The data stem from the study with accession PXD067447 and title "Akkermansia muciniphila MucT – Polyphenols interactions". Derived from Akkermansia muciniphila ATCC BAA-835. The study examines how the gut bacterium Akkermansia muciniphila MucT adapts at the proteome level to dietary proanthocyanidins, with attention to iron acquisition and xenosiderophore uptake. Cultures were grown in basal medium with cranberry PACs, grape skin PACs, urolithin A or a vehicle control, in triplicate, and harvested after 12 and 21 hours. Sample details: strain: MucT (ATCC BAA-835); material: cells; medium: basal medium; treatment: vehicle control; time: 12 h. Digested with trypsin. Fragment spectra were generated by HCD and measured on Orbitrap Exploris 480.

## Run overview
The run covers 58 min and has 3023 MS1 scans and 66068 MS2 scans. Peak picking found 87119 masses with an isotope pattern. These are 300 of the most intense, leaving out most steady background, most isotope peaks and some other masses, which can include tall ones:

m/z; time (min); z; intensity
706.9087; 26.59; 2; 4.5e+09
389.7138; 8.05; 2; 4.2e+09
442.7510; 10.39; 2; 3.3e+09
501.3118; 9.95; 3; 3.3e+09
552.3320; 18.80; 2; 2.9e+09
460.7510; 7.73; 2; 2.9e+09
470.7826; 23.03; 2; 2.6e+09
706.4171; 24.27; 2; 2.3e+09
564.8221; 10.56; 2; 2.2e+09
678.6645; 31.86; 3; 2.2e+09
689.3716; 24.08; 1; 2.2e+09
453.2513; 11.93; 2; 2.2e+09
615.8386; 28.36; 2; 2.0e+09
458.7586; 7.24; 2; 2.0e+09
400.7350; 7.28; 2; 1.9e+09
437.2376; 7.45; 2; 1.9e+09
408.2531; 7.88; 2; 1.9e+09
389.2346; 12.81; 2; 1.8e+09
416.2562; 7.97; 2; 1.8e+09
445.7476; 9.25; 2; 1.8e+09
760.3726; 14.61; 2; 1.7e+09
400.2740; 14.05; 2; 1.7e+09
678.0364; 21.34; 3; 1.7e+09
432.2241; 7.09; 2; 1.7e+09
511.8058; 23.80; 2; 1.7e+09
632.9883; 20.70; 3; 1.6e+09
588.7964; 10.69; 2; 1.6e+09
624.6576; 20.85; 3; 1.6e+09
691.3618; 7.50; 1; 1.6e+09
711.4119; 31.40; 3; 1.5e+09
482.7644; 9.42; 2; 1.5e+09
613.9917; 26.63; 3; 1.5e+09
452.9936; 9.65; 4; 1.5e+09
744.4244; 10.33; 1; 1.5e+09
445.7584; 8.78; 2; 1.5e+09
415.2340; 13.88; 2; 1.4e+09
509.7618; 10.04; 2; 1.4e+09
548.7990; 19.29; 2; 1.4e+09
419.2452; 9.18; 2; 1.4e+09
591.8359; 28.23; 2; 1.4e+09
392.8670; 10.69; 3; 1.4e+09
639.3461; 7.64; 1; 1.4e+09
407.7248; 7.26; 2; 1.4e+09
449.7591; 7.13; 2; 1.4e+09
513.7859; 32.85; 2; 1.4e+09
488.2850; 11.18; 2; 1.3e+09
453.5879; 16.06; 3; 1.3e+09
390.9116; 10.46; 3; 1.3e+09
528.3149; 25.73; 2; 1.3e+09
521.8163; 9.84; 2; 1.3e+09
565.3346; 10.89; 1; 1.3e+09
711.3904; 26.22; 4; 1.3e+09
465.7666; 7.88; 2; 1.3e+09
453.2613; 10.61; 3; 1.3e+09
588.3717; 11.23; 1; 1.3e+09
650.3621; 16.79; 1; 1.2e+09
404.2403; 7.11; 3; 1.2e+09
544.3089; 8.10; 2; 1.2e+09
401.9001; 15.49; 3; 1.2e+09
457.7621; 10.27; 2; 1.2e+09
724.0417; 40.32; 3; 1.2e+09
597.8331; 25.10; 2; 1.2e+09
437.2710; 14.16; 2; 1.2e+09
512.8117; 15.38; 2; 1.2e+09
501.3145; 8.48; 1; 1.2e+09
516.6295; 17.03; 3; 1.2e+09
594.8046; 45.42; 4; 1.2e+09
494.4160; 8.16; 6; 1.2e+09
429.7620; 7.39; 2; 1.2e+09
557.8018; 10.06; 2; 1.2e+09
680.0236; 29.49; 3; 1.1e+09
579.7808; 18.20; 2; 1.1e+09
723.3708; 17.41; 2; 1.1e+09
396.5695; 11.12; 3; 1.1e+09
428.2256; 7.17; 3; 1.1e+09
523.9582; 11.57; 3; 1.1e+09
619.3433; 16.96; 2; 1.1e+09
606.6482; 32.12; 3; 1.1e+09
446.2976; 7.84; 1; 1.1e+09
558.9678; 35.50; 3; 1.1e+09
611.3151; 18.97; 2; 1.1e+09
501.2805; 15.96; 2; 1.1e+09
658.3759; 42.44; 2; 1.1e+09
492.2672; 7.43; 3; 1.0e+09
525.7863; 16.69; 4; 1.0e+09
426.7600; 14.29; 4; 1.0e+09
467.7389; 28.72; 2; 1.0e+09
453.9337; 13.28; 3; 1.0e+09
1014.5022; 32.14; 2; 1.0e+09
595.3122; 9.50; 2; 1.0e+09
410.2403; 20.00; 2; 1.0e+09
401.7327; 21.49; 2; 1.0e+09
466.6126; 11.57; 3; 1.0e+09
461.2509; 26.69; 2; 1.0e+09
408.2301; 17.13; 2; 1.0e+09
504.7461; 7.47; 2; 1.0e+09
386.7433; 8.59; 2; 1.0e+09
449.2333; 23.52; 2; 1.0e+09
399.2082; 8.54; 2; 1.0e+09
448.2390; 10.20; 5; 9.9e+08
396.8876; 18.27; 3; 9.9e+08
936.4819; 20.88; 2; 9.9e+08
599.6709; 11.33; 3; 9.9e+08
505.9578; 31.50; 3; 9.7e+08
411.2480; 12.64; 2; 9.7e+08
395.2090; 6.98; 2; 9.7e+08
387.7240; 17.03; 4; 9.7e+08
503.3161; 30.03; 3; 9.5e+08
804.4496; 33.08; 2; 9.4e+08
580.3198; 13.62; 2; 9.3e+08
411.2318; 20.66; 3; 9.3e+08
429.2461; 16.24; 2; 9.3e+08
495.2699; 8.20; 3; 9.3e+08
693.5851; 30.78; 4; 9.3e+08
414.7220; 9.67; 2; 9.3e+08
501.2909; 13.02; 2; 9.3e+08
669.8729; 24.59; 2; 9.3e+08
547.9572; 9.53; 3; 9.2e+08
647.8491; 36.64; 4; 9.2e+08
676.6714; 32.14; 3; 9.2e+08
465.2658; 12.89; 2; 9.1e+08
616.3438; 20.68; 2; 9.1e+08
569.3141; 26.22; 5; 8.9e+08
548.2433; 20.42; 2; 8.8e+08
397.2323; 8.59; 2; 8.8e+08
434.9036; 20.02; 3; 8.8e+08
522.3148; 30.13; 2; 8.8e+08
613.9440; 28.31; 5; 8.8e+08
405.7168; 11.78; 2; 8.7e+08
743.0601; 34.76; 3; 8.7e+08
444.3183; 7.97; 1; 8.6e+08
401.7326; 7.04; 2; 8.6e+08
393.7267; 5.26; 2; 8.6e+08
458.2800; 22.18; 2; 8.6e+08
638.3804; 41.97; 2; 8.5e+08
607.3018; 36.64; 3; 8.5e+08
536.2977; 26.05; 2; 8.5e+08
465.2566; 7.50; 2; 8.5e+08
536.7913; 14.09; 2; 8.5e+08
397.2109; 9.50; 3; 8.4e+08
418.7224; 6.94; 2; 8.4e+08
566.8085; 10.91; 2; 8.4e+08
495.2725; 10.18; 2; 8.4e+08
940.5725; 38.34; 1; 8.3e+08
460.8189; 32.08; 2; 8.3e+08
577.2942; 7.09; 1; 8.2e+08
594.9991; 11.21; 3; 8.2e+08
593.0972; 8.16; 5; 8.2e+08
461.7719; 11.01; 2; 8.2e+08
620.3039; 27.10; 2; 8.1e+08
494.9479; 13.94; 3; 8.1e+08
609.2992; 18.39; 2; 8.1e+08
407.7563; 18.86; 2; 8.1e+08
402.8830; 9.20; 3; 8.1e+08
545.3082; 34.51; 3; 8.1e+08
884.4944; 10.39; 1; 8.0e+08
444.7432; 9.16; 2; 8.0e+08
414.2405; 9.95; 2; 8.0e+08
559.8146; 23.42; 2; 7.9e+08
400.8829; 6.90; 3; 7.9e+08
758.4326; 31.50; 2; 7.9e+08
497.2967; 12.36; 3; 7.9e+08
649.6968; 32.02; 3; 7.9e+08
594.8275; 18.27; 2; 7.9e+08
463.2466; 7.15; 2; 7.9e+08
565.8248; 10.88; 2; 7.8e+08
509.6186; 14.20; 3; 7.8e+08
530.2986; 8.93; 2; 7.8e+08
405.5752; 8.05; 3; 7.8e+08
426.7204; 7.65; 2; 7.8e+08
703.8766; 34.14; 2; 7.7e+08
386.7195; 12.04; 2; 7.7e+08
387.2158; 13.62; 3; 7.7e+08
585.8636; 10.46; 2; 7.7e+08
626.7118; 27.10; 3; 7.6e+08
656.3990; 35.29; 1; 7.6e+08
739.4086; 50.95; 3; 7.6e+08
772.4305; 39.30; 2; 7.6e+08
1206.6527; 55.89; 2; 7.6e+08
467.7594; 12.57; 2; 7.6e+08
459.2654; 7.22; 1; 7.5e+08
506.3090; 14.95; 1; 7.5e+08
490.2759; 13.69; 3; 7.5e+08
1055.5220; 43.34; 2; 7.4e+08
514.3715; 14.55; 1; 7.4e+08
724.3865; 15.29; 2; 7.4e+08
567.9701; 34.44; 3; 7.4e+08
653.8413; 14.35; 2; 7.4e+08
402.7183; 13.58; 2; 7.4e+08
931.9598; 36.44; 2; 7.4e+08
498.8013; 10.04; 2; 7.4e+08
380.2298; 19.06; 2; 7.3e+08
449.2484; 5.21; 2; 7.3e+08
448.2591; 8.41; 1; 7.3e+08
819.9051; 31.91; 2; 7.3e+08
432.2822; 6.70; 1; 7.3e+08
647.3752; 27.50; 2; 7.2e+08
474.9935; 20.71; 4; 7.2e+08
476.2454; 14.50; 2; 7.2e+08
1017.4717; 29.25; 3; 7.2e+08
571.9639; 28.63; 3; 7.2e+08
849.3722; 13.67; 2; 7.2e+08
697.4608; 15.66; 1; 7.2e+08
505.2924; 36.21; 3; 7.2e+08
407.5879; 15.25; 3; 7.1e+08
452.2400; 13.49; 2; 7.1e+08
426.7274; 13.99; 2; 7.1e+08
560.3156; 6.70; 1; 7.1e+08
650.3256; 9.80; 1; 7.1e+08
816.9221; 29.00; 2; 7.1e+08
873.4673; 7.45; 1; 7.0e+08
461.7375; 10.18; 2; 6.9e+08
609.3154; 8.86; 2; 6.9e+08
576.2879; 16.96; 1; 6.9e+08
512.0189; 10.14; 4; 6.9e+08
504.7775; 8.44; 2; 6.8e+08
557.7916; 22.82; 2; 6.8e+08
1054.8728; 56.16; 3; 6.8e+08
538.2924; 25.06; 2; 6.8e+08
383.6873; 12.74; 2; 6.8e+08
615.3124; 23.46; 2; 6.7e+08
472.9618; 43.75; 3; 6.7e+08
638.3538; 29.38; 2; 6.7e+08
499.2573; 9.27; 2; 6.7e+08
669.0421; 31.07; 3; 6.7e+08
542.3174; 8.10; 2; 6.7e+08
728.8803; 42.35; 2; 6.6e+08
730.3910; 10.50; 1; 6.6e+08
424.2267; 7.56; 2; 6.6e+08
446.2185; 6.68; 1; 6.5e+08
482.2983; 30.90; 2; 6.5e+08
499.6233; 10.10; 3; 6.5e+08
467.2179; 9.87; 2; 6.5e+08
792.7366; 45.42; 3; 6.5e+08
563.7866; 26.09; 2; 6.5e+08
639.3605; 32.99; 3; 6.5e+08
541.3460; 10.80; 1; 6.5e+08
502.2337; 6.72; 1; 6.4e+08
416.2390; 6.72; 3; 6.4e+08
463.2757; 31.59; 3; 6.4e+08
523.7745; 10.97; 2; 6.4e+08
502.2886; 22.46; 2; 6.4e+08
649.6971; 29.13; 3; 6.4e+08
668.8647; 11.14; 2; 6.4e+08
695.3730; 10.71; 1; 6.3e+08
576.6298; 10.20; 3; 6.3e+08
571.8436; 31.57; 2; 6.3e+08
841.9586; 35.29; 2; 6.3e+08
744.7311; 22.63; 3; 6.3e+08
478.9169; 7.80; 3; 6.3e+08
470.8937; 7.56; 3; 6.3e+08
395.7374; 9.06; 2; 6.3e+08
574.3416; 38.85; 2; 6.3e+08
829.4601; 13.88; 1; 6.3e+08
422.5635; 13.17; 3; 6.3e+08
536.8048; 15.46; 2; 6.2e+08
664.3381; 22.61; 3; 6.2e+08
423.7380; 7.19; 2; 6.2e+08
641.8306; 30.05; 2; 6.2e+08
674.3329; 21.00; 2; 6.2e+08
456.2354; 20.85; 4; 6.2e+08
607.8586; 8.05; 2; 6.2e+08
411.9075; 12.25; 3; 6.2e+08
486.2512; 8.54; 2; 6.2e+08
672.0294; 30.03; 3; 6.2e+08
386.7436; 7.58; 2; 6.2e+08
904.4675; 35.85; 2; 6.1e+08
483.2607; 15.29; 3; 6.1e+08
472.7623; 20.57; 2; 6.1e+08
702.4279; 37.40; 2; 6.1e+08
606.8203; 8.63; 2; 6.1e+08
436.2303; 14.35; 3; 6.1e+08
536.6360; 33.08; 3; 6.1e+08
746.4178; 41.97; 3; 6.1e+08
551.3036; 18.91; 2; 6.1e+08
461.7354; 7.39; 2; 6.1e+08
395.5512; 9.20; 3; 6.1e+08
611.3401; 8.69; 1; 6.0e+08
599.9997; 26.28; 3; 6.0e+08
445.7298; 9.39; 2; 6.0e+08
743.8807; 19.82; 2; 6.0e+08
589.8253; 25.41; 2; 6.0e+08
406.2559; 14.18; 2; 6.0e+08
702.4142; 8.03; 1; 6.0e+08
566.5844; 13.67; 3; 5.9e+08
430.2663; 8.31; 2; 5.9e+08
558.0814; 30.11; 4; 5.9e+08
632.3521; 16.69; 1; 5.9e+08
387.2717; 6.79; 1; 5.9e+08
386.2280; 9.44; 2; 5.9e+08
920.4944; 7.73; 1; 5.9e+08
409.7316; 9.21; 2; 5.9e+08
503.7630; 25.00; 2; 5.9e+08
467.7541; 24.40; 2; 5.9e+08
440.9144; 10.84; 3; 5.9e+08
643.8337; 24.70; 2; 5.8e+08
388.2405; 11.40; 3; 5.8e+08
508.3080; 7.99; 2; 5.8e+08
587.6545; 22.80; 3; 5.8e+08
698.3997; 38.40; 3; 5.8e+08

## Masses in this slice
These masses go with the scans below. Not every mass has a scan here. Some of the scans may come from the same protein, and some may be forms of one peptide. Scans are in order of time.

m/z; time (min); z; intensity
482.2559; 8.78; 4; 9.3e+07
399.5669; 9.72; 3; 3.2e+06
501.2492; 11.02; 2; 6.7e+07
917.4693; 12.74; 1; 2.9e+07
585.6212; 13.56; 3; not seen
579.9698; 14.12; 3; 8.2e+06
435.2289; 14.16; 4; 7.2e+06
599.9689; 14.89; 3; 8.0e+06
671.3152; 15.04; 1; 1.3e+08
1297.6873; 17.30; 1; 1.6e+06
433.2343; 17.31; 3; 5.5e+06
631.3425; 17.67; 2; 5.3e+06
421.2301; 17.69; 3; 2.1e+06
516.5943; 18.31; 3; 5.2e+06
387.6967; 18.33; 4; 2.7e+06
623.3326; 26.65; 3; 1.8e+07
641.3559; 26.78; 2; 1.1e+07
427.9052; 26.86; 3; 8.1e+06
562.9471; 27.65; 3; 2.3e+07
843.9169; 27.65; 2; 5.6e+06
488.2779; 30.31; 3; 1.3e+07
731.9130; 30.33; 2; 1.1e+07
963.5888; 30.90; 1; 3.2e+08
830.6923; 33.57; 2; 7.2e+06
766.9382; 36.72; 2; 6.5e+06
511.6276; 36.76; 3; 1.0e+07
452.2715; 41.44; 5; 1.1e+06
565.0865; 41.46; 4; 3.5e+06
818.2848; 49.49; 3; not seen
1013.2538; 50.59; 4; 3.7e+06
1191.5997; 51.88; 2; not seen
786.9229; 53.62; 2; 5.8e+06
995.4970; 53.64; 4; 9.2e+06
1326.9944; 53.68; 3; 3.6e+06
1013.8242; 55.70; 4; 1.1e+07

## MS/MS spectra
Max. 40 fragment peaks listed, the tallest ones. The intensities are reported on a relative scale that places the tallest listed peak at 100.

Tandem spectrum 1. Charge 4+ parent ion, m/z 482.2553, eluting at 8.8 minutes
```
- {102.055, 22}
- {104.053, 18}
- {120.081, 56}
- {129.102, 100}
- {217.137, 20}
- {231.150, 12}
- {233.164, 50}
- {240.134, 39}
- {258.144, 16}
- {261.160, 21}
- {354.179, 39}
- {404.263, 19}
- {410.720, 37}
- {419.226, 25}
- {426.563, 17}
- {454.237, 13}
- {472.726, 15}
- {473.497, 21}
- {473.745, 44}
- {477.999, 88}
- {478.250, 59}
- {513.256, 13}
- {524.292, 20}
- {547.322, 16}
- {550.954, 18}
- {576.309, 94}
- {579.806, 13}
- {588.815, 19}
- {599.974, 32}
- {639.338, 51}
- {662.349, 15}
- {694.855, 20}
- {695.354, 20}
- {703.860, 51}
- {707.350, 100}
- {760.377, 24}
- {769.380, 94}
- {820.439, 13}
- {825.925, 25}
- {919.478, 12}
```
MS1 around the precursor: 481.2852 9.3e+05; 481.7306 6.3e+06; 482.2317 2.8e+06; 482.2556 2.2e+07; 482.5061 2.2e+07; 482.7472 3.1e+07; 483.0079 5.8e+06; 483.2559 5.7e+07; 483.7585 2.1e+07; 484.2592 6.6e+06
Fragment assignments: no ion series assigned
Top candidate: no reliable match
Several fragments fit a peptide of similar m/z: GSIMGDKTR [z=2] - b3 = 258.144 | y3 = 404.263 | y5 = 576.309 | y6 = 707.350 | y7 = 820.439

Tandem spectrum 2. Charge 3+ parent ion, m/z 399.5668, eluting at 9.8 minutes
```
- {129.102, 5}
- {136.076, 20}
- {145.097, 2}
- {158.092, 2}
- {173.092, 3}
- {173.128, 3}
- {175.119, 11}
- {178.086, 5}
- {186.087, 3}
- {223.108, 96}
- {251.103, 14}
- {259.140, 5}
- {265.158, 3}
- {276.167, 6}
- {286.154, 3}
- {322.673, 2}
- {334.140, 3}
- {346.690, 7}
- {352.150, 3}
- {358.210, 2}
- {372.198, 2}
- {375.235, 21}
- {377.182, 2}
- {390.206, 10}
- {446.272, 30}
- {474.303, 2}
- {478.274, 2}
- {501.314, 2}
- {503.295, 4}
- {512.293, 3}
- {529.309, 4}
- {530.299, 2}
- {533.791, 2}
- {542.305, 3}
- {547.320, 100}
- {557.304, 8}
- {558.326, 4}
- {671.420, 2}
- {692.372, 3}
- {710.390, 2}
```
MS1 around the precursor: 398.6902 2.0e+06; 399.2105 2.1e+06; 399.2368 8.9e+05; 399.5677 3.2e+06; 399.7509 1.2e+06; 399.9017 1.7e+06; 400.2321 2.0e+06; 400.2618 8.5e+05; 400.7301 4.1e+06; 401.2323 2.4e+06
Fragment assignments: y3 = 375.235 | y1 = 175.119 | y9++ = 542.305 | b4 = 512.293 | y3-NH3 = 358.210 | y4 = 474.303 | y9-NH3++ = 533.791 | y8++ = 478.274 | y1-NH3 = 158.092
Top candidate: LQRNPNVTVR (confidence 85%) or none of these (confidence 15%)

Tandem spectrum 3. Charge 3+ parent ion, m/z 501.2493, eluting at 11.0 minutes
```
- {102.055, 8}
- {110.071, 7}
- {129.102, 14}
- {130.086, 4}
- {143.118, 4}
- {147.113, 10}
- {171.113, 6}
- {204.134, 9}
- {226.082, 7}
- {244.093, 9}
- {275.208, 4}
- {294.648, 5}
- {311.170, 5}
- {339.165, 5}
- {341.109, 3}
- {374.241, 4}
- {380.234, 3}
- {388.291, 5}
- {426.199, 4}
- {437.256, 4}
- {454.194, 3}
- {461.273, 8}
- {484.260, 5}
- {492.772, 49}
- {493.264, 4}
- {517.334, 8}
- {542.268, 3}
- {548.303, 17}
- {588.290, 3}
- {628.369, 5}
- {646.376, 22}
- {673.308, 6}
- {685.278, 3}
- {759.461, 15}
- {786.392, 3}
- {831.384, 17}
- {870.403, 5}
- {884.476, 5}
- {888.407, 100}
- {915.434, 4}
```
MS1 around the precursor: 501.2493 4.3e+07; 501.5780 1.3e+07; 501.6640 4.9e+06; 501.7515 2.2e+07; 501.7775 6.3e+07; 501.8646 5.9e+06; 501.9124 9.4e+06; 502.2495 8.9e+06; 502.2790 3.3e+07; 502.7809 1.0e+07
Fragment assignments: no ion series assigned
Top candidate: no confident match
Several fragments fit a peptide of similar m/z: ERQQMLEPHTPH [z=3] - b4 = 542.268 | y5 = 588.290 | b5 = 673.308 | b6 = 786.392 | b7 = 915.434

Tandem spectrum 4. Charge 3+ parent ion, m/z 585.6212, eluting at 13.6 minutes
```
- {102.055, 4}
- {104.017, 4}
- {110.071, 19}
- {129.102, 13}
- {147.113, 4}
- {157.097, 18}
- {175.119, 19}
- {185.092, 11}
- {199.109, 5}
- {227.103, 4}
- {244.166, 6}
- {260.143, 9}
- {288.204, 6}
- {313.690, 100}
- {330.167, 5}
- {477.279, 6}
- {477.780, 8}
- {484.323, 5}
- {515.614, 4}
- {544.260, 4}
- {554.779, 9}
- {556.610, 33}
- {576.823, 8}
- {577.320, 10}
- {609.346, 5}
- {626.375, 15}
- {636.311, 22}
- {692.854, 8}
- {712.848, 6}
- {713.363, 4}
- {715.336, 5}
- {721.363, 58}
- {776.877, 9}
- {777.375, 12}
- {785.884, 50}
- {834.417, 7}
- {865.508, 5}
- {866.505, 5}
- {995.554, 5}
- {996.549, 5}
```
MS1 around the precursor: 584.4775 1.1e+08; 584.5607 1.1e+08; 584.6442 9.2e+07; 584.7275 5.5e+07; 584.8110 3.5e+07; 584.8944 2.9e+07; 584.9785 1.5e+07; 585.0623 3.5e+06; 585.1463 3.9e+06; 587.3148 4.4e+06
Fragment assignments: y11++ = 721.363 | y12++ = 785.884 | y13+++ = 556.610 | y9++ = 636.311 | y1 = 175.119 | a2 = 157.097 | y12-NH3++ = 777.375 | b2 = 185.092 | y12-H2O++ = 776.877 | y8++ = 554.779 | y10++ = 692.854 | y13++ = 834.417 | y11-NH3++ = 712.848 | internal PE-CO = 199.109 | imm(E) = 102.055 | internal PE = 227.103
Top candidate: SPEGLYYKEENRNR (confidence 99%)

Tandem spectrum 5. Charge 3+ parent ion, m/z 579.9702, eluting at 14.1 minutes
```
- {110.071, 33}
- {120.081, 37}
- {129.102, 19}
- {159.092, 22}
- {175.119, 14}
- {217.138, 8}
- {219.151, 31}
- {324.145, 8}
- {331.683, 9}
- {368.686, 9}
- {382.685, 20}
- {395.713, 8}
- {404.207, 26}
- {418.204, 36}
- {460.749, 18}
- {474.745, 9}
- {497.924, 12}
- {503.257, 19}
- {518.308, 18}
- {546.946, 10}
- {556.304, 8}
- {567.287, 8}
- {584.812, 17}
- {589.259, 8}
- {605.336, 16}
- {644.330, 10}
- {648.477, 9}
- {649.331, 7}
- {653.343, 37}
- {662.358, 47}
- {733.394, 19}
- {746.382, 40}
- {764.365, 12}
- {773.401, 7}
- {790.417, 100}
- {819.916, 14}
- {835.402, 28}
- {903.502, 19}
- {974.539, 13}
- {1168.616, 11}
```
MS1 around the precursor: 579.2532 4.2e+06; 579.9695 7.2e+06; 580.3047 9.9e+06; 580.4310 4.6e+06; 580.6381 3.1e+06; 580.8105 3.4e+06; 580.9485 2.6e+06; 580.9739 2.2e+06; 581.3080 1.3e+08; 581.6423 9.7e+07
Fragment assignments: y9 = 790.417 | y7 = 662.358 | y15++ = 746.382 | y14++ = 653.343 | imm(F) = 120.081 | b7++ = 418.204 | imm(H) = 110.071 | a2 = 219.151 | b7 = 835.402 | imm(W) = 159.092 | b6++ = 382.685 | y10 = 903.502 | y8 = 733.394 | b9++ = 503.257 | y5 = 518.308 | y13++ = 584.812 | y6 = 605.336 | y16++ = 819.916 | y1 = 175.119 | y11 = 974.539 | b6 = 764.365 | y15+++ = 497.924 | y13 = 1168.616 | y16+++ = 546.946 | b8++ = 474.745 | y7++ = 331.683 | y9++ = 395.713 | b11++ = 567.287 | internal WH = 324.145 | y12++ = 556.304
Top candidate: VFWHGHAIGAGSGASKR (confidence 99%)

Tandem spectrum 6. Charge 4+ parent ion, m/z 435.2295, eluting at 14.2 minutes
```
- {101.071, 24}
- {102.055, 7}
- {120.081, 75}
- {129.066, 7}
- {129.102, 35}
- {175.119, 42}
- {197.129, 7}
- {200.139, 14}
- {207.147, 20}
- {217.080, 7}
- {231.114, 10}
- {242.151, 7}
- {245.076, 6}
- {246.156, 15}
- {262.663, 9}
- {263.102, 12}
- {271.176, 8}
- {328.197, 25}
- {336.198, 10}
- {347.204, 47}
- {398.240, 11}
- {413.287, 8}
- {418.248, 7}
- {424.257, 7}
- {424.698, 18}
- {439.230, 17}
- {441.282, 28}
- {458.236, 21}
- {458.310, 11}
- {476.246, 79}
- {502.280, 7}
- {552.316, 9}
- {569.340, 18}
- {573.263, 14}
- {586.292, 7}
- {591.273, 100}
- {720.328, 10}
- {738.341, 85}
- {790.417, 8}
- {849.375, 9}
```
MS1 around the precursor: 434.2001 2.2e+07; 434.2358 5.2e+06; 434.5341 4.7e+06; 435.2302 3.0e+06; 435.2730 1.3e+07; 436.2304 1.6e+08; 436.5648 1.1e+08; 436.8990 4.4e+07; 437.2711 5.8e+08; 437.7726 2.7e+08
Fragment assignments: imm(F) = 120.081 | y1 = 175.119 | y9 = 790.417
Top candidate: VFWHGHAIGAGSGASKR (confidence 60%) or none of these (confidence 40%)
Probably co-isolated: AKQIQFDETAR [z=3] - b2 = 200.139 | y2 = 246.156 | b3 = 328.197 | y3 = 347.204 | b4 = 441.282 | y4 = 476.246 | b5 = 569.340 | y5 = 591.273 | y6 = 738.341

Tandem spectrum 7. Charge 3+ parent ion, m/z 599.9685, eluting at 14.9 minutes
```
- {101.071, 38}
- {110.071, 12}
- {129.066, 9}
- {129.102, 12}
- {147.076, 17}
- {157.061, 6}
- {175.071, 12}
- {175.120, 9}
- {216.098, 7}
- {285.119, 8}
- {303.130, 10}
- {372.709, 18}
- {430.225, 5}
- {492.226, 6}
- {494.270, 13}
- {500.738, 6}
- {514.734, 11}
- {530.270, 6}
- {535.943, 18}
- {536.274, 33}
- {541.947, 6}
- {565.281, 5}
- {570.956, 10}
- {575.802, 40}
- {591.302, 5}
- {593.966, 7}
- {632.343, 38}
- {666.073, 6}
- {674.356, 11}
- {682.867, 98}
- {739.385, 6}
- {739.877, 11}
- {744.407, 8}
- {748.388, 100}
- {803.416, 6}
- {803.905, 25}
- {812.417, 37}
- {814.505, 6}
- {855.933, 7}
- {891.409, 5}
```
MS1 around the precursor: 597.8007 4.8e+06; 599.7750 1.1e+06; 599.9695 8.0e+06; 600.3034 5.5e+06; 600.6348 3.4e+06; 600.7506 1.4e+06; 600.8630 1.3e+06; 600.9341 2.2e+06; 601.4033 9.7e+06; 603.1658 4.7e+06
Fragment assignments: y12++ = 748.388 | y11++ = 682.867 | y9++ = 575.802 | imm(Q) = 101.071 | y10++ = 632.343 | y13++ = 812.417 | y13-NH3++ = 803.905 | y6++ = 372.709 | a2 = 147.076 | y8++ = 494.270 | b2 = 175.071 | y11-NH3++ = 674.356 | y12-NH3++ = 739.877 | y14+++ = 570.956 | b3 = 303.130 | y1 = 175.120 | y6 = 744.407 | b3-H2O = 285.119 | internal SQ = 216.098 | y14++ = 855.933 | parent-H2O+++ = 593.966 | y12-H2O++ = 739.385 | y13-H2O++ = 803.416 | y13+++ = 541.947 | b2-H2O = 157.061 | y7++ = 430.225
Top candidate: SSQMTLYKDEQGRVR (confidence 99%)

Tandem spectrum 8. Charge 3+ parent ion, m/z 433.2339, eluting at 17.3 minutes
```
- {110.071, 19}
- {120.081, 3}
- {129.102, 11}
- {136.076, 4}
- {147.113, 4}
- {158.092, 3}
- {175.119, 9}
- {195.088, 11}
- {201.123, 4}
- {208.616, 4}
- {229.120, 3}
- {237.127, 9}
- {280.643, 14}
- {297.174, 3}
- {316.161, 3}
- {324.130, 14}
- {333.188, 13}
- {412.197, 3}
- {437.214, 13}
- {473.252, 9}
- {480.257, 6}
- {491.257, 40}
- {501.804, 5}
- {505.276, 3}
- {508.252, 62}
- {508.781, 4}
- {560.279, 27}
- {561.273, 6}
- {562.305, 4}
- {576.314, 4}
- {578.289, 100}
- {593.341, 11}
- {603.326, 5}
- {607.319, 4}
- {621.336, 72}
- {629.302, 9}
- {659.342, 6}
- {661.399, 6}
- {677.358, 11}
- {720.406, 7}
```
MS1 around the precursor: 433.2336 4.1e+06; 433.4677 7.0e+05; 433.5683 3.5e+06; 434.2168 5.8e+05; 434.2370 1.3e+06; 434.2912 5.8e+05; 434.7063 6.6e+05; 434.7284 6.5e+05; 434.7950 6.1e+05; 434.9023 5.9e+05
Fragment assignments: y6 = 578.289 | b6 = 621.336 | b5 = 508.252 | y5 = 491.257 | y6-H2O = 560.279 | imm(H) = 110.071 | y6-H2O++ = 280.643 | b3 = 324.130 | b4 = 437.214 | y3 = 333.188 | a6 = 593.341 | y7 = 677.358 | b2 = 195.088 | y5-H2O++ = 237.127 | y1 = 175.119 | b7 = 720.406 | y7-H2O = 659.342 | a5 = 480.257 | b6-H2O = 603.326 | y4-H2O++ = 208.616 | y1-NH3 = 158.092 | y3-NH3 = 316.161
Top candidate: GHELALVSGTGTR (confidence 99%)

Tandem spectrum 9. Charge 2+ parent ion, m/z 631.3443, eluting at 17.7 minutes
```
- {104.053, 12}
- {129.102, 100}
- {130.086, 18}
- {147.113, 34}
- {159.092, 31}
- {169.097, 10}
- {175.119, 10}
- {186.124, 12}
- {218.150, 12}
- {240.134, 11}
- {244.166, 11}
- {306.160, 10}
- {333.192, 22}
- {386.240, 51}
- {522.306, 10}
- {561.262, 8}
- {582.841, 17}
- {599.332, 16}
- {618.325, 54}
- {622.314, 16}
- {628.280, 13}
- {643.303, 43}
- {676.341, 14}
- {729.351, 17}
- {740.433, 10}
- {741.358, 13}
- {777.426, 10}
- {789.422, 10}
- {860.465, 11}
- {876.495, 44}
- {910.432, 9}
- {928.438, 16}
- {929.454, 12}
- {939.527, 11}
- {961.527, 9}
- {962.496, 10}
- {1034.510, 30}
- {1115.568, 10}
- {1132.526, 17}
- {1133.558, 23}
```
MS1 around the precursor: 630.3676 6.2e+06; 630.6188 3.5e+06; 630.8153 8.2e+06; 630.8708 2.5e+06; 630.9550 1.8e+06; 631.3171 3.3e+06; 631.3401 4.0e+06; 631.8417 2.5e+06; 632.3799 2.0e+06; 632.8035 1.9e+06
Fragment assignments: y1-H2O = 129.102 | y1 = 147.113 | imm(W) = 159.092 | y9 = 1034.510 | y2 = 333.192 | y1-NH3 = 130.086 | y6 = 676.341 | y8 = 860.465 | y7 = 789.422 | b10 = 1115.568
Top candidate: KVC(pam)ALGQGTWK (confidence 90%)

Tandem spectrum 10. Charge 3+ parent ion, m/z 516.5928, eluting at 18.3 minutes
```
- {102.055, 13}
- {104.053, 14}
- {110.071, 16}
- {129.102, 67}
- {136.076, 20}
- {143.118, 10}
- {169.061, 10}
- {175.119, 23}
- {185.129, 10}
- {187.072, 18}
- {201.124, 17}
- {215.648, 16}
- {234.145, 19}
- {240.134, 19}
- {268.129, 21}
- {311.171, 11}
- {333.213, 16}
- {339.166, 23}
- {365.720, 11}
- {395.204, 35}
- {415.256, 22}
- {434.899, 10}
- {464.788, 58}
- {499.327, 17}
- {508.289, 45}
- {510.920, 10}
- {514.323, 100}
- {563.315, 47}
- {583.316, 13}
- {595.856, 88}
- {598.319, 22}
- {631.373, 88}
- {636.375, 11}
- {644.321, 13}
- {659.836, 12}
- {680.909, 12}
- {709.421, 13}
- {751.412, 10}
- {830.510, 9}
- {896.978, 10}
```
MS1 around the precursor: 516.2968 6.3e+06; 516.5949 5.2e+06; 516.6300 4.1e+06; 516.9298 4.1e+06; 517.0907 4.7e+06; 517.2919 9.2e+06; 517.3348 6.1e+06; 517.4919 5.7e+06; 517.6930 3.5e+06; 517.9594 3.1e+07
Fragment assignments: y4 = 508.289 | y3 = 395.204 | y1 = 175.119 | imm(Y) = 136.076 | imm(H) = 110.071 | imm(M) = 104.053 | imm(E) = 102.055 | y10++ = 583.316 | y6 = 751.412 | parent-NH3+++ = 510.920 | y11+++ = 434.899
Top candidate: MNHTALEDKLGYR (confidence 99%)

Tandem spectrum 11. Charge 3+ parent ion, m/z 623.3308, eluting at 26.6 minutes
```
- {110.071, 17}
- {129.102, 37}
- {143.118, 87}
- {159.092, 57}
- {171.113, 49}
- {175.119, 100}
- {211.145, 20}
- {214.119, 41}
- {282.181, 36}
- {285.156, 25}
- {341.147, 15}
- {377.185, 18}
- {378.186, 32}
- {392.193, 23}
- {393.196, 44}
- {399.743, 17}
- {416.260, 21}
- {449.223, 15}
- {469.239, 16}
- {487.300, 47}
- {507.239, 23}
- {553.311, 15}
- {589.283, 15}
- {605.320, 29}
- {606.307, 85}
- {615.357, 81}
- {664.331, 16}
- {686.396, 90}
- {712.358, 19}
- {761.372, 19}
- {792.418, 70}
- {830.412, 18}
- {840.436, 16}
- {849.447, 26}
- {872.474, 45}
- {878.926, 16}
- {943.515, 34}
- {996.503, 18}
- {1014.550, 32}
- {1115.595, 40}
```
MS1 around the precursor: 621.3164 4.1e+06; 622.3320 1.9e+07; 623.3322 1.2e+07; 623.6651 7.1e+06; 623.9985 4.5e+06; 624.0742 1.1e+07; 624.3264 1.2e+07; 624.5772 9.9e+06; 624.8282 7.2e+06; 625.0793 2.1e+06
Fragment assignments: y1 = 175.119 | y6 = 686.396 | a2 = 143.118 | y5 = 615.357 | y14++ = 792.418 | imm(W) = 159.092 | b2 = 171.113 | y4 = 487.300 | y7 = 872.474 | internal VN = 214.119 | y10 = 1115.595 | y8 = 943.515 | y9 = 1014.550 | y15++ = 849.447 | b3 = 285.156 | y3 = 416.260 | b10 = 996.503 | y15-H2O++ = 840.436 | internal PENK = 469.239 | internal NPE = 341.147
Top candidate: AVNPENKTAAWAQALQR (confidence 99%)

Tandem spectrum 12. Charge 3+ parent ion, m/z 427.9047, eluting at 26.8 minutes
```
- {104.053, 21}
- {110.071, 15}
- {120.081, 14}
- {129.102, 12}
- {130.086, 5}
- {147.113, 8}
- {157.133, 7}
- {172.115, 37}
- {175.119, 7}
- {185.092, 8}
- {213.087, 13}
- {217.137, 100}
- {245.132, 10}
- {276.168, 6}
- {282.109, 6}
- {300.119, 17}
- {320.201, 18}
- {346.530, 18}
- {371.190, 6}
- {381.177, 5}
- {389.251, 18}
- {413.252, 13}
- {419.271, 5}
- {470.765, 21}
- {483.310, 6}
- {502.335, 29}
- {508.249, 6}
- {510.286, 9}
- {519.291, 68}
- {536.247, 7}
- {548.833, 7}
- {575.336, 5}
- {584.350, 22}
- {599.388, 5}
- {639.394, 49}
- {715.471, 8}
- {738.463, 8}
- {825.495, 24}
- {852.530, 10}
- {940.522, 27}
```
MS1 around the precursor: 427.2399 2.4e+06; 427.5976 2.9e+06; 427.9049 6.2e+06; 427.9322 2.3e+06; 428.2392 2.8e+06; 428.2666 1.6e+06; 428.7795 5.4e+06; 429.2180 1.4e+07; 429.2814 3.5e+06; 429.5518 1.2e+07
Fragment assignments: a2 = 217.137 | y9++ = 519.291 | y5 = 639.394 | y4 = 502.335 | y8 = 940.522 | y7 = 825.495 | y8++ = 470.765 | imm(M) = 104.053 | y3 = 389.251 | y5++ = 320.201 | y9+++ = 346.530 | internal PDS = 300.119 | imm(H) = 110.071 | internal PD = 213.087 | y7++ = 413.252 | b2 = 245.132 | y9-H2O++ = 510.286 | y6 = 738.463 | internal PD-CO = 185.092 | internal PDSVH = 536.247 | y1 = 175.119 | internal PDS-H2O = 282.109 | y2 = 276.168
Top candidate: MIPDSVHLLTR (confidence 99%)

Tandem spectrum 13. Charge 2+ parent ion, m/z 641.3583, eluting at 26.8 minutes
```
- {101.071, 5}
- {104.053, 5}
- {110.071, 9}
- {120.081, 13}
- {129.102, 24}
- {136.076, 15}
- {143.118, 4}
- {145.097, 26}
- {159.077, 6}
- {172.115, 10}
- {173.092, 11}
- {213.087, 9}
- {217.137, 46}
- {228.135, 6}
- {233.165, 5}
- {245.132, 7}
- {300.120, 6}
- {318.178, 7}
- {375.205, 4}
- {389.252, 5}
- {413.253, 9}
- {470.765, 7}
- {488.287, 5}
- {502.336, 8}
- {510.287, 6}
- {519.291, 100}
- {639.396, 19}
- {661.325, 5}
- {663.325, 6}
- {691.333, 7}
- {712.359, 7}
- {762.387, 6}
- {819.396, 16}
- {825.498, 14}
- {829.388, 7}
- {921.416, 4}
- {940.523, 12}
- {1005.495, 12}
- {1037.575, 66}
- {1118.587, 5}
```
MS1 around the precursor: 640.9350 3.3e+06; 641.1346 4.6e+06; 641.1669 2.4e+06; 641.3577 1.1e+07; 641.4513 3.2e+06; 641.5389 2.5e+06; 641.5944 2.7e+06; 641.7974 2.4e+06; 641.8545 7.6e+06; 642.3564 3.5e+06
The same neutral mass as scan 12, in a different charge state and at about the same time. Shared peaks include that scan's y3, y4, y5, y7, y7++, y8, y8++ and y9++.
Fragment assignments: y9++ = 519.291 | y9 = 1037.575 | a2 = 217.137 | y5 = 639.396 | y7 = 825.498 | y8 = 940.523 | y7++ = 413.253 | internal PD = 213.087 | imm(H) = 110.071 | y4 = 502.336 | b2 = 245.132 | y8++ = 470.765 | y9-H2O++ = 510.287 | internal PDS = 300.120 | y3 = 389.252 | imm(M) = 104.053
Top candidate: MIPDSVHLLTR (confidence 90%)

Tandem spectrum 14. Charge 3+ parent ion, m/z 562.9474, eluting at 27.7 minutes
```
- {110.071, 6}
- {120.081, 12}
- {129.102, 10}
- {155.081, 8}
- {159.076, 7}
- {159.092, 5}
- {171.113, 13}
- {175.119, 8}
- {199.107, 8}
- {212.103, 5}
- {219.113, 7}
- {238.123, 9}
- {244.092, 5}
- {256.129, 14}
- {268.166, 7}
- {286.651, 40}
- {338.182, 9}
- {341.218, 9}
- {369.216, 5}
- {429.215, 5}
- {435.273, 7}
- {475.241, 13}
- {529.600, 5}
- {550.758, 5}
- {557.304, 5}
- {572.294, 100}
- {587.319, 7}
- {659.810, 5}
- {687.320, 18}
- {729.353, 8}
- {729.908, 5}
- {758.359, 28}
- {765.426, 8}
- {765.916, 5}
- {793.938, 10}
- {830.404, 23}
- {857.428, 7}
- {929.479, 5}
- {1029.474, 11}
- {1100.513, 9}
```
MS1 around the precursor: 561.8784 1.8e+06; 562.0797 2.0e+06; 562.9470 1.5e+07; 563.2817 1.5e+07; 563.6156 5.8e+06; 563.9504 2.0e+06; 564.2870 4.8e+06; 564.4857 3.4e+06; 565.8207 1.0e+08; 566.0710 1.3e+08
Fragment assignments: y4 = 572.294 | y4++ = 286.651 | y6 = 758.359 | b9 = 830.404 | y5 = 687.320 | b3 = 256.129 | a2 = 171.113 | y3 = 475.241 | imm(F) = 120.081 | y9 = 1029.474 | y2 = 338.182 | y10 = 1100.513 | y3++ = 238.123 | a4 = 341.218 | b2 = 199.107 | internal PG = 155.081 | y1 = 175.119 | y7 = 857.428 | internal PGL = 268.166 | internal FA = 219.113 | b6 = 587.319 | imm(H) = 110.071 | internal PGLFAA = 557.304 | y7++ = 429.215 | internal AGD = 244.092 | b10 = 929.479 | y12++ = 659.810 | y10++ = 550.758 | b4 = 369.216
Top candidate: TPGLFAAGDVADPHYR (confidence 99%)

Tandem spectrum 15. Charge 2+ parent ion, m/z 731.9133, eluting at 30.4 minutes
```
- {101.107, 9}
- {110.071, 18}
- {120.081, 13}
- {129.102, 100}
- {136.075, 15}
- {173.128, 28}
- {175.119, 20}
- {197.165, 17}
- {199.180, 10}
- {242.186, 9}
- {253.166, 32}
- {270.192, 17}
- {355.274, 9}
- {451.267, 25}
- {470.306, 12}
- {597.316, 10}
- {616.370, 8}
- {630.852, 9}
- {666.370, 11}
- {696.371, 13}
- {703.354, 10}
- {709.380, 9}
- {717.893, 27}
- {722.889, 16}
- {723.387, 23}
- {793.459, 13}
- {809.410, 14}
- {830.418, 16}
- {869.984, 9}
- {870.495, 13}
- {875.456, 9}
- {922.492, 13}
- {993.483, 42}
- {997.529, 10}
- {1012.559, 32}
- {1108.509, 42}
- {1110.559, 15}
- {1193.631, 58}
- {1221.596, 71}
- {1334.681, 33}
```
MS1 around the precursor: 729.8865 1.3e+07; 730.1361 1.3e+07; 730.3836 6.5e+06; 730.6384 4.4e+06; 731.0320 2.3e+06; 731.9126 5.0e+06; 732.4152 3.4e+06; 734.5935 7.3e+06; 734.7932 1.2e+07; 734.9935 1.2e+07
Fragment assignments: y10 = 1193.631 | b2-NH3 = 253.166 | b9 = 1012.559 | y3 = 451.267 | y1 = 175.119 | b2 = 270.192 | imm(Y) = 136.075 | imm(F) = 120.081 | y11-H2O++ = 666.370 | y10++ = 597.316
Top candidate: IRPVVQFGDLYR (confidence 90%)

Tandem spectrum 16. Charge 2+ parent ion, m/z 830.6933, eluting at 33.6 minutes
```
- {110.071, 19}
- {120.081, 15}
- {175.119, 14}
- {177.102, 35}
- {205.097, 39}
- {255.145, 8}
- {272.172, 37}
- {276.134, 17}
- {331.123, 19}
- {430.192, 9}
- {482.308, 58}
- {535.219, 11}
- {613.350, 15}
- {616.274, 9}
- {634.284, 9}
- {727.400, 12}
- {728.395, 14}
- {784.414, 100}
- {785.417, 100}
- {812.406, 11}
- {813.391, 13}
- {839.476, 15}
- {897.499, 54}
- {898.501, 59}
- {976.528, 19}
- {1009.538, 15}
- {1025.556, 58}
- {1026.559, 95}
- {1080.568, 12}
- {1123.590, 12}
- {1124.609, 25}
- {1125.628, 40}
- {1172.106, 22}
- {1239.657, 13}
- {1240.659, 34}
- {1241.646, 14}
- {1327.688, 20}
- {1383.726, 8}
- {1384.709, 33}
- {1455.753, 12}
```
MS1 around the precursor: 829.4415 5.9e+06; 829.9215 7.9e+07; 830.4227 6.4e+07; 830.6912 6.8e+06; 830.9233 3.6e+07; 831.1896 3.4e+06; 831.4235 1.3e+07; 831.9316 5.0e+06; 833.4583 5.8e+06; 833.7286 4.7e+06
Fragment assignments: no ion series assigned
Top candidate: unassigned
Several fragments fit a peptide of similar m/z: GFAGSDVQIGNMPLPR [z=2] - y1 = 175.119 | b2 = 205.097 | y2 = 272.172 | b3 = 276.134 | y4 = 482.308 | b6 = 535.219 | y5 = 613.350 | b7 = 634.284 | y7 = 784.414 | y8 = 897.499 | y9 = 1025.556 | y11 = 1239.657

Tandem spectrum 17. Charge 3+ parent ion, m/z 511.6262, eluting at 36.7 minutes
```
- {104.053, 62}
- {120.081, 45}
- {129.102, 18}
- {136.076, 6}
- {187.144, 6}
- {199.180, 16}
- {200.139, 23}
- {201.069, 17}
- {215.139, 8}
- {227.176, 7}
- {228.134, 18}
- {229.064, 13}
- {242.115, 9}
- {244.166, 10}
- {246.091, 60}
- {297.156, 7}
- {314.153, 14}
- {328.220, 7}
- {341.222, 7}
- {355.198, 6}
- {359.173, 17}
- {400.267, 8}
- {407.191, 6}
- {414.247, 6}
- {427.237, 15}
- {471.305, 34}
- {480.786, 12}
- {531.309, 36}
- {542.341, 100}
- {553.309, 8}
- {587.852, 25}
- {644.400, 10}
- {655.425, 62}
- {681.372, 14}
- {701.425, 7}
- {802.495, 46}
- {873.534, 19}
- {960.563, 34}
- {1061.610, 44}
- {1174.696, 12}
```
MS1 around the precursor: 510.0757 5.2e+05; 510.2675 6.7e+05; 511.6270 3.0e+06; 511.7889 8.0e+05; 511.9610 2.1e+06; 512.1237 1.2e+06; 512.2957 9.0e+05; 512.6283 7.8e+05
Fragment assignments: y5 = 542.341 | y6 = 655.425 | imm(M) = 104.053 | b2 = 246.091 | y7 = 802.495 | imm(F) = 120.081 | y10 = 1061.610 | y10++ = 531.309 | y4 = 471.305 | y9 = 960.563 | y11++ = 587.852 | internal NI-CO = 200.139 | y8 = 873.534 | internal NI = 228.134 | y1-H2O = 129.102 | b3 = 359.173 | internal II-CO = 199.180 | b2-NH3 = 229.064 | y9++ = 480.786 | y11 = 1174.696 | y12++ = 644.400 | y2 = 244.166 | internal IT = 215.139 | y3 = 400.267 | internal II = 227.176 | y6++ = 328.220 | internal NII = 341.222 | internal TSAF = 407.191 | internal IT-CO = 187.144
Top candidate: MNIITSAFLAARPK (confidence 99%)

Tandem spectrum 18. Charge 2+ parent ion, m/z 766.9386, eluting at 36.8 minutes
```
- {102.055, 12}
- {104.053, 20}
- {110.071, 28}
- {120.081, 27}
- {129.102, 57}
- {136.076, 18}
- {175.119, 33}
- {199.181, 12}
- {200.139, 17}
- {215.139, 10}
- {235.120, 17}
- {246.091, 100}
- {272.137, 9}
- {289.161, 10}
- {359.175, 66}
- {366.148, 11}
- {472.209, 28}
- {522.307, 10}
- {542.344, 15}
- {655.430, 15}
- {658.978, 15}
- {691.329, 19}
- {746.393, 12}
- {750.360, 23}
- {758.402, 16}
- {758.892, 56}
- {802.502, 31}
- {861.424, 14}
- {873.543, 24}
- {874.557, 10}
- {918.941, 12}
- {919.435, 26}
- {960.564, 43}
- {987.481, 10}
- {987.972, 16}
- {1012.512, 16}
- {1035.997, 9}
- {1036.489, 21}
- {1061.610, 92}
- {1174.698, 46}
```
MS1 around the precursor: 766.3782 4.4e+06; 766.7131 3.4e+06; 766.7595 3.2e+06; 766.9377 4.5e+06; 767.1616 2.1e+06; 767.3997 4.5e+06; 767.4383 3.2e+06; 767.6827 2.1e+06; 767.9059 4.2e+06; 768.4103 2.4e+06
Same neutral mass as scan 17, at another charge and at about the same time. The peaks in common include that scan's b3, y5, y6, y7, y8, y9, y10 and y11.
Fragment assignments: b2 = 246.091 | y10 = 1061.610 | b3 = 359.175 | y1-H2O = 129.102 | y11 = 1174.698 | y9 = 960.564 | y7 = 802.502 | imm(F) = 120.081 | y8 = 873.543 | imm(M) = 104.053 | y5 = 542.344 | y6 = 655.430 | b8-NH3 = 861.424 | internal IT = 215.139 | y10-H2O++ = 522.307
Top candidate: MNIITSAFLAARPK (confidence 99%)

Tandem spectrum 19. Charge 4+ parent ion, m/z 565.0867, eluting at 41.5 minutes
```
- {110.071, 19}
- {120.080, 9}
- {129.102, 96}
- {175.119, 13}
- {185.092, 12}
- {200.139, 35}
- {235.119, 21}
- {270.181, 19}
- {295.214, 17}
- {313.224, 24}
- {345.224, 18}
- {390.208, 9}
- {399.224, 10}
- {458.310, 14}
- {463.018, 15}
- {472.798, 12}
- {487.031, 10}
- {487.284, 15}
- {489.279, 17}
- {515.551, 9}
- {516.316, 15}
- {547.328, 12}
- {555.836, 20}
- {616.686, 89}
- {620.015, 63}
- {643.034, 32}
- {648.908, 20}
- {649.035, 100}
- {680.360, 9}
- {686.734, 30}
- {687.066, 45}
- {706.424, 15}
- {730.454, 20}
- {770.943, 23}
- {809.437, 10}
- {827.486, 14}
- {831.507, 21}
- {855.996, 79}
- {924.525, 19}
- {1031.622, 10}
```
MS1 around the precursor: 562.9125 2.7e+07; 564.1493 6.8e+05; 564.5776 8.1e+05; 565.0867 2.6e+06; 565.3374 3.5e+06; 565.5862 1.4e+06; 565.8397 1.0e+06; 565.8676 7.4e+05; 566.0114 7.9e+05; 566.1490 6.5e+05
Fragment assignments: y17+++ = 649.035 | y16+++ = 616.686 | y15++ = 855.996 | y18+++ isotope = 687.066 | b2 = 200.139 | y18+++ = 686.734 | b3 = 313.224 | y13++ = 770.943 | internal PH = 235.119 | y11++ = 648.908 | imm(H) = 110.071 | y16++ = 924.525 | y3 = 345.224 | b3-H2O = 295.214 | y17++++ isotope = 487.284 | y12++ = 706.424 | y14++ = 827.486 | y4 = 458.310 | y1 = 175.119 | y19++++ = 547.328 | y17++++ = 487.031
Top candidate: AKLPHGLEDLIRQAEKLGIR (confidence 99%)

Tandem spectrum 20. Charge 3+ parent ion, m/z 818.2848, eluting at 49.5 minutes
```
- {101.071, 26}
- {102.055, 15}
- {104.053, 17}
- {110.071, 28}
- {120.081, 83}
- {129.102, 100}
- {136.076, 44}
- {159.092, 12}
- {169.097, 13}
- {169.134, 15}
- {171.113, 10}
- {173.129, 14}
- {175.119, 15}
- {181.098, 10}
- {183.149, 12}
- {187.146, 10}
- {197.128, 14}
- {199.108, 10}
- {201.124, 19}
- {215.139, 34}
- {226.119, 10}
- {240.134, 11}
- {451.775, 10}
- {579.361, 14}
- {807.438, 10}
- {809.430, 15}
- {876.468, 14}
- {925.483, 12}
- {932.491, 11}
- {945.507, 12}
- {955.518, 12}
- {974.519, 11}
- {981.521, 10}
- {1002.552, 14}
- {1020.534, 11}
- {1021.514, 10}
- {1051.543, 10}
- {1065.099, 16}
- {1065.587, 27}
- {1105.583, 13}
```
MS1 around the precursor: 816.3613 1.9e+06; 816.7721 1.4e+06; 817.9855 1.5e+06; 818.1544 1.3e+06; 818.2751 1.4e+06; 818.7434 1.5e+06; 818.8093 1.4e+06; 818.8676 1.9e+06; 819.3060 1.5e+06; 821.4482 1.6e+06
Fragment assignments: no ion series assigned
Top candidate: not identified

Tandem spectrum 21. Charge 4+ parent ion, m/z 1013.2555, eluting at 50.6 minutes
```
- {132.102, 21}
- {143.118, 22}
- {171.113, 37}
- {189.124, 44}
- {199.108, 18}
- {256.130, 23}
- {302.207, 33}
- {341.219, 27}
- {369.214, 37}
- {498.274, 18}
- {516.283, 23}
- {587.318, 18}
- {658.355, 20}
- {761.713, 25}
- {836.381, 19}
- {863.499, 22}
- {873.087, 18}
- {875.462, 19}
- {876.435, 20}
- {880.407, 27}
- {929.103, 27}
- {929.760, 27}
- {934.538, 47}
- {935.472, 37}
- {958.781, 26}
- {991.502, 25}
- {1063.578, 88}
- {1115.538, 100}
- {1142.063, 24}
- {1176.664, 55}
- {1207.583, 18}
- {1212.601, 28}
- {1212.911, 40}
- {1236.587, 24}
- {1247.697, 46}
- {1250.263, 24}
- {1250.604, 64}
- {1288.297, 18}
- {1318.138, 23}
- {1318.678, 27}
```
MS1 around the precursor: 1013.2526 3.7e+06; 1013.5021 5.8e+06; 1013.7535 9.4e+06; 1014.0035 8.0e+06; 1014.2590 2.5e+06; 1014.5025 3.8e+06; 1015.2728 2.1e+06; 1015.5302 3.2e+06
Fragment assignments: b12 = 1115.538 | y9 = 1063.578 | b36+++ isotope = 1250.604 | y10 = 1176.664 | y8 = 934.538 | y11 = 1247.697 | y2 = 189.124 | a2 = 171.113 | b4 = 369.214 | y3 = 302.207 | b13 = 1212.601 | a4 = 341.219 | b29+++ = 958.781 | b23+++ = 761.713 | b23++ = 1142.063 | b36+++ = 1250.263 | b5 = 516.283 | b3 = 256.130 | y7 = 863.499 | y1 = 132.102 | b7 = 658.355 | b6 = 587.318 | b24++ = 1207.583 | b5-H2O = 498.274 | b2 = 199.108
Top candidate: TPGLFAAGDVADPHYRQAISSAGMGC(pam)SAAIEAERYLLGL (confidence 35%) or none of these (confidence 65%)

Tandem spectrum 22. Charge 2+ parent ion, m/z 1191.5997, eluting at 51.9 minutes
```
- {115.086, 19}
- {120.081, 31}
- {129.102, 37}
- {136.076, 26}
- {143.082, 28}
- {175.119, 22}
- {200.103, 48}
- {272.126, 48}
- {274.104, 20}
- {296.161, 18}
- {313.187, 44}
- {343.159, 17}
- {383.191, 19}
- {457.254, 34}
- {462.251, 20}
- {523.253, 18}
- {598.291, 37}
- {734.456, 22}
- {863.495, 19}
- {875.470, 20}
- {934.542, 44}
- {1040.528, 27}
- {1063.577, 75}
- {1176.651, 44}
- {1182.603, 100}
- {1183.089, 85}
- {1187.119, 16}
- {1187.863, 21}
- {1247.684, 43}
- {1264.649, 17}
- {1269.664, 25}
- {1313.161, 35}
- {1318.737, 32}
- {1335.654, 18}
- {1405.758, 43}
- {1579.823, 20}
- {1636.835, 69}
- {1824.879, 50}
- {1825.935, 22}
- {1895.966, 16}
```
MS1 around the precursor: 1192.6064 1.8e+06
Fragment assignments: parent-H2O++ = 1182.603 | parent-NH3++ = 1183.089 | y9 = 1063.577 | y15 = 1636.835 | y17 = 1824.879 | b2 = 200.103 | y10 = 1176.651 | y8 = 934.542 | b3 = 313.187 | y13 = 1405.758 | y11 = 1247.684 | b7-NH3 = 598.291 | y12 = 1318.737 | internal AA = 143.082 | imm(Y) = 136.076 | y6 = 734.456 | y14 = 1579.823 | y7 = 863.495 | b4-NH3 = 383.191 | internal AA-CO = 115.086 | b3-NH3 = 296.161 | y18 = 1895.966
Top candidate: QAISSAGMGC(pam)SAAIEAERYLLGL (confidence 90%)

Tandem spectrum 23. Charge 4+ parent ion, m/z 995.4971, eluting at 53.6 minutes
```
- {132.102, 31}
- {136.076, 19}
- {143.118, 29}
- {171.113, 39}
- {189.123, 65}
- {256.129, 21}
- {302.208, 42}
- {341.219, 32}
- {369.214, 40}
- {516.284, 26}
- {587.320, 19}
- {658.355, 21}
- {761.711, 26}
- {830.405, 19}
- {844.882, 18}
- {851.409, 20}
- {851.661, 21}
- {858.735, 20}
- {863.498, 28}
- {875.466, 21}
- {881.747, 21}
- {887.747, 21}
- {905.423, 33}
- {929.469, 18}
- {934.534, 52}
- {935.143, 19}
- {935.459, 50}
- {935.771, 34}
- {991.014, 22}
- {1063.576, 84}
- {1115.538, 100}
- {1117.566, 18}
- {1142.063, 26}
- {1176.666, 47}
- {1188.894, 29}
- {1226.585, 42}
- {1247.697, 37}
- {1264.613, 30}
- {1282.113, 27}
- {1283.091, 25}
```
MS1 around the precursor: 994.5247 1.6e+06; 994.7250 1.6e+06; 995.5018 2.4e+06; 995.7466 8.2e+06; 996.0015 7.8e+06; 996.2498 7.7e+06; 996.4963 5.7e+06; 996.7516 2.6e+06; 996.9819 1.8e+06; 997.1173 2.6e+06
Relative to scan 14, the neutral mass is about 2292.14 Da heavier. Shared peaks include that scan's b3, b4, b6, b9 and b10.
Fragment assignments: b12 = 1115.538 | y9 = 1063.576 | y2 = 189.123 | y8 = 934.534 | y10 = 1176.666 | b36+++ = 1226.585 | y3 = 302.208 | b4 = 369.214 | a2 = 171.113 | y11 = 1247.697 | a4 = 341.219 | y1 = 132.102 | b35+++ = 1188.894 | y7 = 863.498 | b23+++ = 761.711 | b23++ = 1142.063 | b5 = 516.284 | b3 = 256.129 | b7 = 658.355 | b27+++ = 887.747 | b26+++ = 858.735 | b6 = 587.320 | imm(Y) = 136.076 | b9 = 830.405 | b10 = 929.469
Top candidate: TPGLFAAGDVADPHYRQAISSAGMGCSAAIEAERYLLGL (confidence 99%)

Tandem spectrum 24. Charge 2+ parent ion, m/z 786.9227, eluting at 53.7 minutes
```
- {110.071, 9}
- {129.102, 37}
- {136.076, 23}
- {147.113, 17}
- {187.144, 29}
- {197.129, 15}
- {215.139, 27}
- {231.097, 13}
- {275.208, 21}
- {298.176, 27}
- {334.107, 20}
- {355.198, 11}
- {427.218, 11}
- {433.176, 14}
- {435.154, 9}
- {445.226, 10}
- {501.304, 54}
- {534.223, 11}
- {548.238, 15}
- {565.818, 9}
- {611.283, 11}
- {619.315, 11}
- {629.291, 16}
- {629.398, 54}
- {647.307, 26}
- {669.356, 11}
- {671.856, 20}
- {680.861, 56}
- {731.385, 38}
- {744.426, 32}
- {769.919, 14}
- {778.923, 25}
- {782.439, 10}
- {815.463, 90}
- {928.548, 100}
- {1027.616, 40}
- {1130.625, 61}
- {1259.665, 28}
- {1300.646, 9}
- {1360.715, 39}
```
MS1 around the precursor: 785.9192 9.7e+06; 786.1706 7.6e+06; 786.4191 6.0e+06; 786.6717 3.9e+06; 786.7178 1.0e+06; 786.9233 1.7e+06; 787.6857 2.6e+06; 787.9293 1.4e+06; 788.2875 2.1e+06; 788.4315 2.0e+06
Fragment assignments: no ion series assigned
Top candidate: unidentified

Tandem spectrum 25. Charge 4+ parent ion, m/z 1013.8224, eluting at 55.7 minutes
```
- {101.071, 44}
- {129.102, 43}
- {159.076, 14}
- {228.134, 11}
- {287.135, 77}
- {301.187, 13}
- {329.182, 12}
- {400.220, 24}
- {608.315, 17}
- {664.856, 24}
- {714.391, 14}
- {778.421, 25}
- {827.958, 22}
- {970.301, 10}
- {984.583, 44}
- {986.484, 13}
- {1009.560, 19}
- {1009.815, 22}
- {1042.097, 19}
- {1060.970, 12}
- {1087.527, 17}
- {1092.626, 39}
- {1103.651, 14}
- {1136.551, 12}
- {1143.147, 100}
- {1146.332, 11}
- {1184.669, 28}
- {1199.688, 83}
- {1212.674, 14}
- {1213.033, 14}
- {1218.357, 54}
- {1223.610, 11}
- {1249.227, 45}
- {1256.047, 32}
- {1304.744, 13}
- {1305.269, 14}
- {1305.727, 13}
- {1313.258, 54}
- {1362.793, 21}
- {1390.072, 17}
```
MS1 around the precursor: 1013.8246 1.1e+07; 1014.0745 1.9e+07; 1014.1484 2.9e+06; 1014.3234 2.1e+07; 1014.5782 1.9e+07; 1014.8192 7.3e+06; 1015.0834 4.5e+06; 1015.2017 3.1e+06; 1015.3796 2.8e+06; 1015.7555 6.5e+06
Fragment assignments: no ion series assigned
Top candidate: unassigned

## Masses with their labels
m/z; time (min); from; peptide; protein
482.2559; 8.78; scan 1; unknown; -
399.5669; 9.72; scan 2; LQRNPNVTVR; Molybdopterin oxidoreductase, iron-sulfur binding subunit (B2URF4)
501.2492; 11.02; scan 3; unknown; -
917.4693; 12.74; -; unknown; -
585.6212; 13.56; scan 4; SPEGLYYKEENRNR; Molybdopterin oxidoreductase, iron-sulfur binding subunit (B2URF4)
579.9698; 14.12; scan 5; VFWHGHAIGAGSGASKR; rnc
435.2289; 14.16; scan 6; VFWHGHAIGAGSGASKR (uncertain); rnc, if the peptide is right
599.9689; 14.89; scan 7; SSQMTLYKDEQGRVR; Alpha-galactosidase (B2UQF3)
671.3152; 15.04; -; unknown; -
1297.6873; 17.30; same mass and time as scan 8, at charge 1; GHELALVSGTGTR; Alpha-galactosidase (B2UQF3)
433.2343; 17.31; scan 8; GHELALVSGTGTR; Alpha-galactosidase (B2UQF3)
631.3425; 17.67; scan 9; KVC(pam)ALGQGTWK; Aldo/keto reductase (B2UMN7)
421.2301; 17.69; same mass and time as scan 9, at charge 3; KVC(pam)ALGQGTWK; Aldo/keto reductase (B2UMN7)
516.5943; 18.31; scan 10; MNHTALEDKLGYR; rnc
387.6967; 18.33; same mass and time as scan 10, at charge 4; MNHTALEDKLGYR; rnc
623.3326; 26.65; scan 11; AVNPENKTAAWAQALQR; Molybdopterin oxidoreductase, iron-sulfur binding subunit (B2URF4)
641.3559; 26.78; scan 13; MIPDSVHLLTR; Alpha-galactosidase (B2UQF3)
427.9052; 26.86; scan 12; MIPDSVHLLTR; Alpha-galactosidase (B2UQF3)
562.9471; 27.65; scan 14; TPGLFAAGDVADPHYR; Thioredoxin reductase (B2URK9)
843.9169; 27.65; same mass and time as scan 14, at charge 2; TPGLFAAGDVADPHYR; Thioredoxin reductase (B2URK9)
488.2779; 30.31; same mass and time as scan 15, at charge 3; IRPVVQFGDLYR; Alpha-galactosidase (B2UQF3)
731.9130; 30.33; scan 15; IRPVVQFGDLYR; Alpha-galactosidase (B2UQF3)
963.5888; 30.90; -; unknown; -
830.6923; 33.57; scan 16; unknown; -
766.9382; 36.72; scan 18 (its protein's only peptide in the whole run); MNIITSAFLAARPK; menA (rests on one peptide)
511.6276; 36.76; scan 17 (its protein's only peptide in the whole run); MNIITSAFLAARPK; menA (rests on one peptide)
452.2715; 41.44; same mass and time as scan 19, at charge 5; AKLPHGLEDLIRQAEKLGIR; Alpha-galactosidase (B2UQF3)
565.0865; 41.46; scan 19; AKLPHGLEDLIRQAEKLGIR; Alpha-galactosidase (B2UQF3)
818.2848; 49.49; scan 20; unknown; -
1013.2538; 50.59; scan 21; TPGLFAAGDVADPHYRQAISSAGMGC(pam)SAAIEAERYLLGL (only a guess); Thioredoxin reductase (B2URK9), if the peptide is right
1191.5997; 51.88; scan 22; QAISSAGMGC(pam)SAAIEAERYLLGL; Thioredoxin reductase (B2URK9)
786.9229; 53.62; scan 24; unknown; -
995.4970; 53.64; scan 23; TPGLFAAGDVADPHYRQAISSAGMGCSAAIEAERYLLGL; Thioredoxin reductase (B2URK9)
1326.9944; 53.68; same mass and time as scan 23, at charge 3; TPGLFAAGDVADPHYRQAISSAGMGCSAAIEAERYLLGL; Thioredoxin reductase (B2URK9)
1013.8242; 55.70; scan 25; unknown; -

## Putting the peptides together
- Scans 2, 4 and 11: 3 peptides of Molybdopterin oxidoreductase, iron-sulfur binding subunit (Amuc_1214, B2URF4). These scans cover residues 220-233, 490-506 and 840-849 of its 963 residues.
- Scans 5 and 10: 2 peptides of Ribonuclease 3 (rnc, B2UPF8). These scans cover residues 1-13 and 194-210 of its 231 residues. Scan 6 may belong here too.
- Scans 7, 8, 12, 13, 15 and 19: 5 peptides of Alpha-galactosidase (Amuc_0855, B2UQF3). These scans cover residues 1-26, 180-192, 359-378 and 600-611 of its 716 residues.
- Scans 14, 22 and 23: 3 peptides of Thioredoxin reductase (Amuc_1269, B2URK9). These scans cover residues 271-309 of its 309 residues. Scan 21 may belong here too.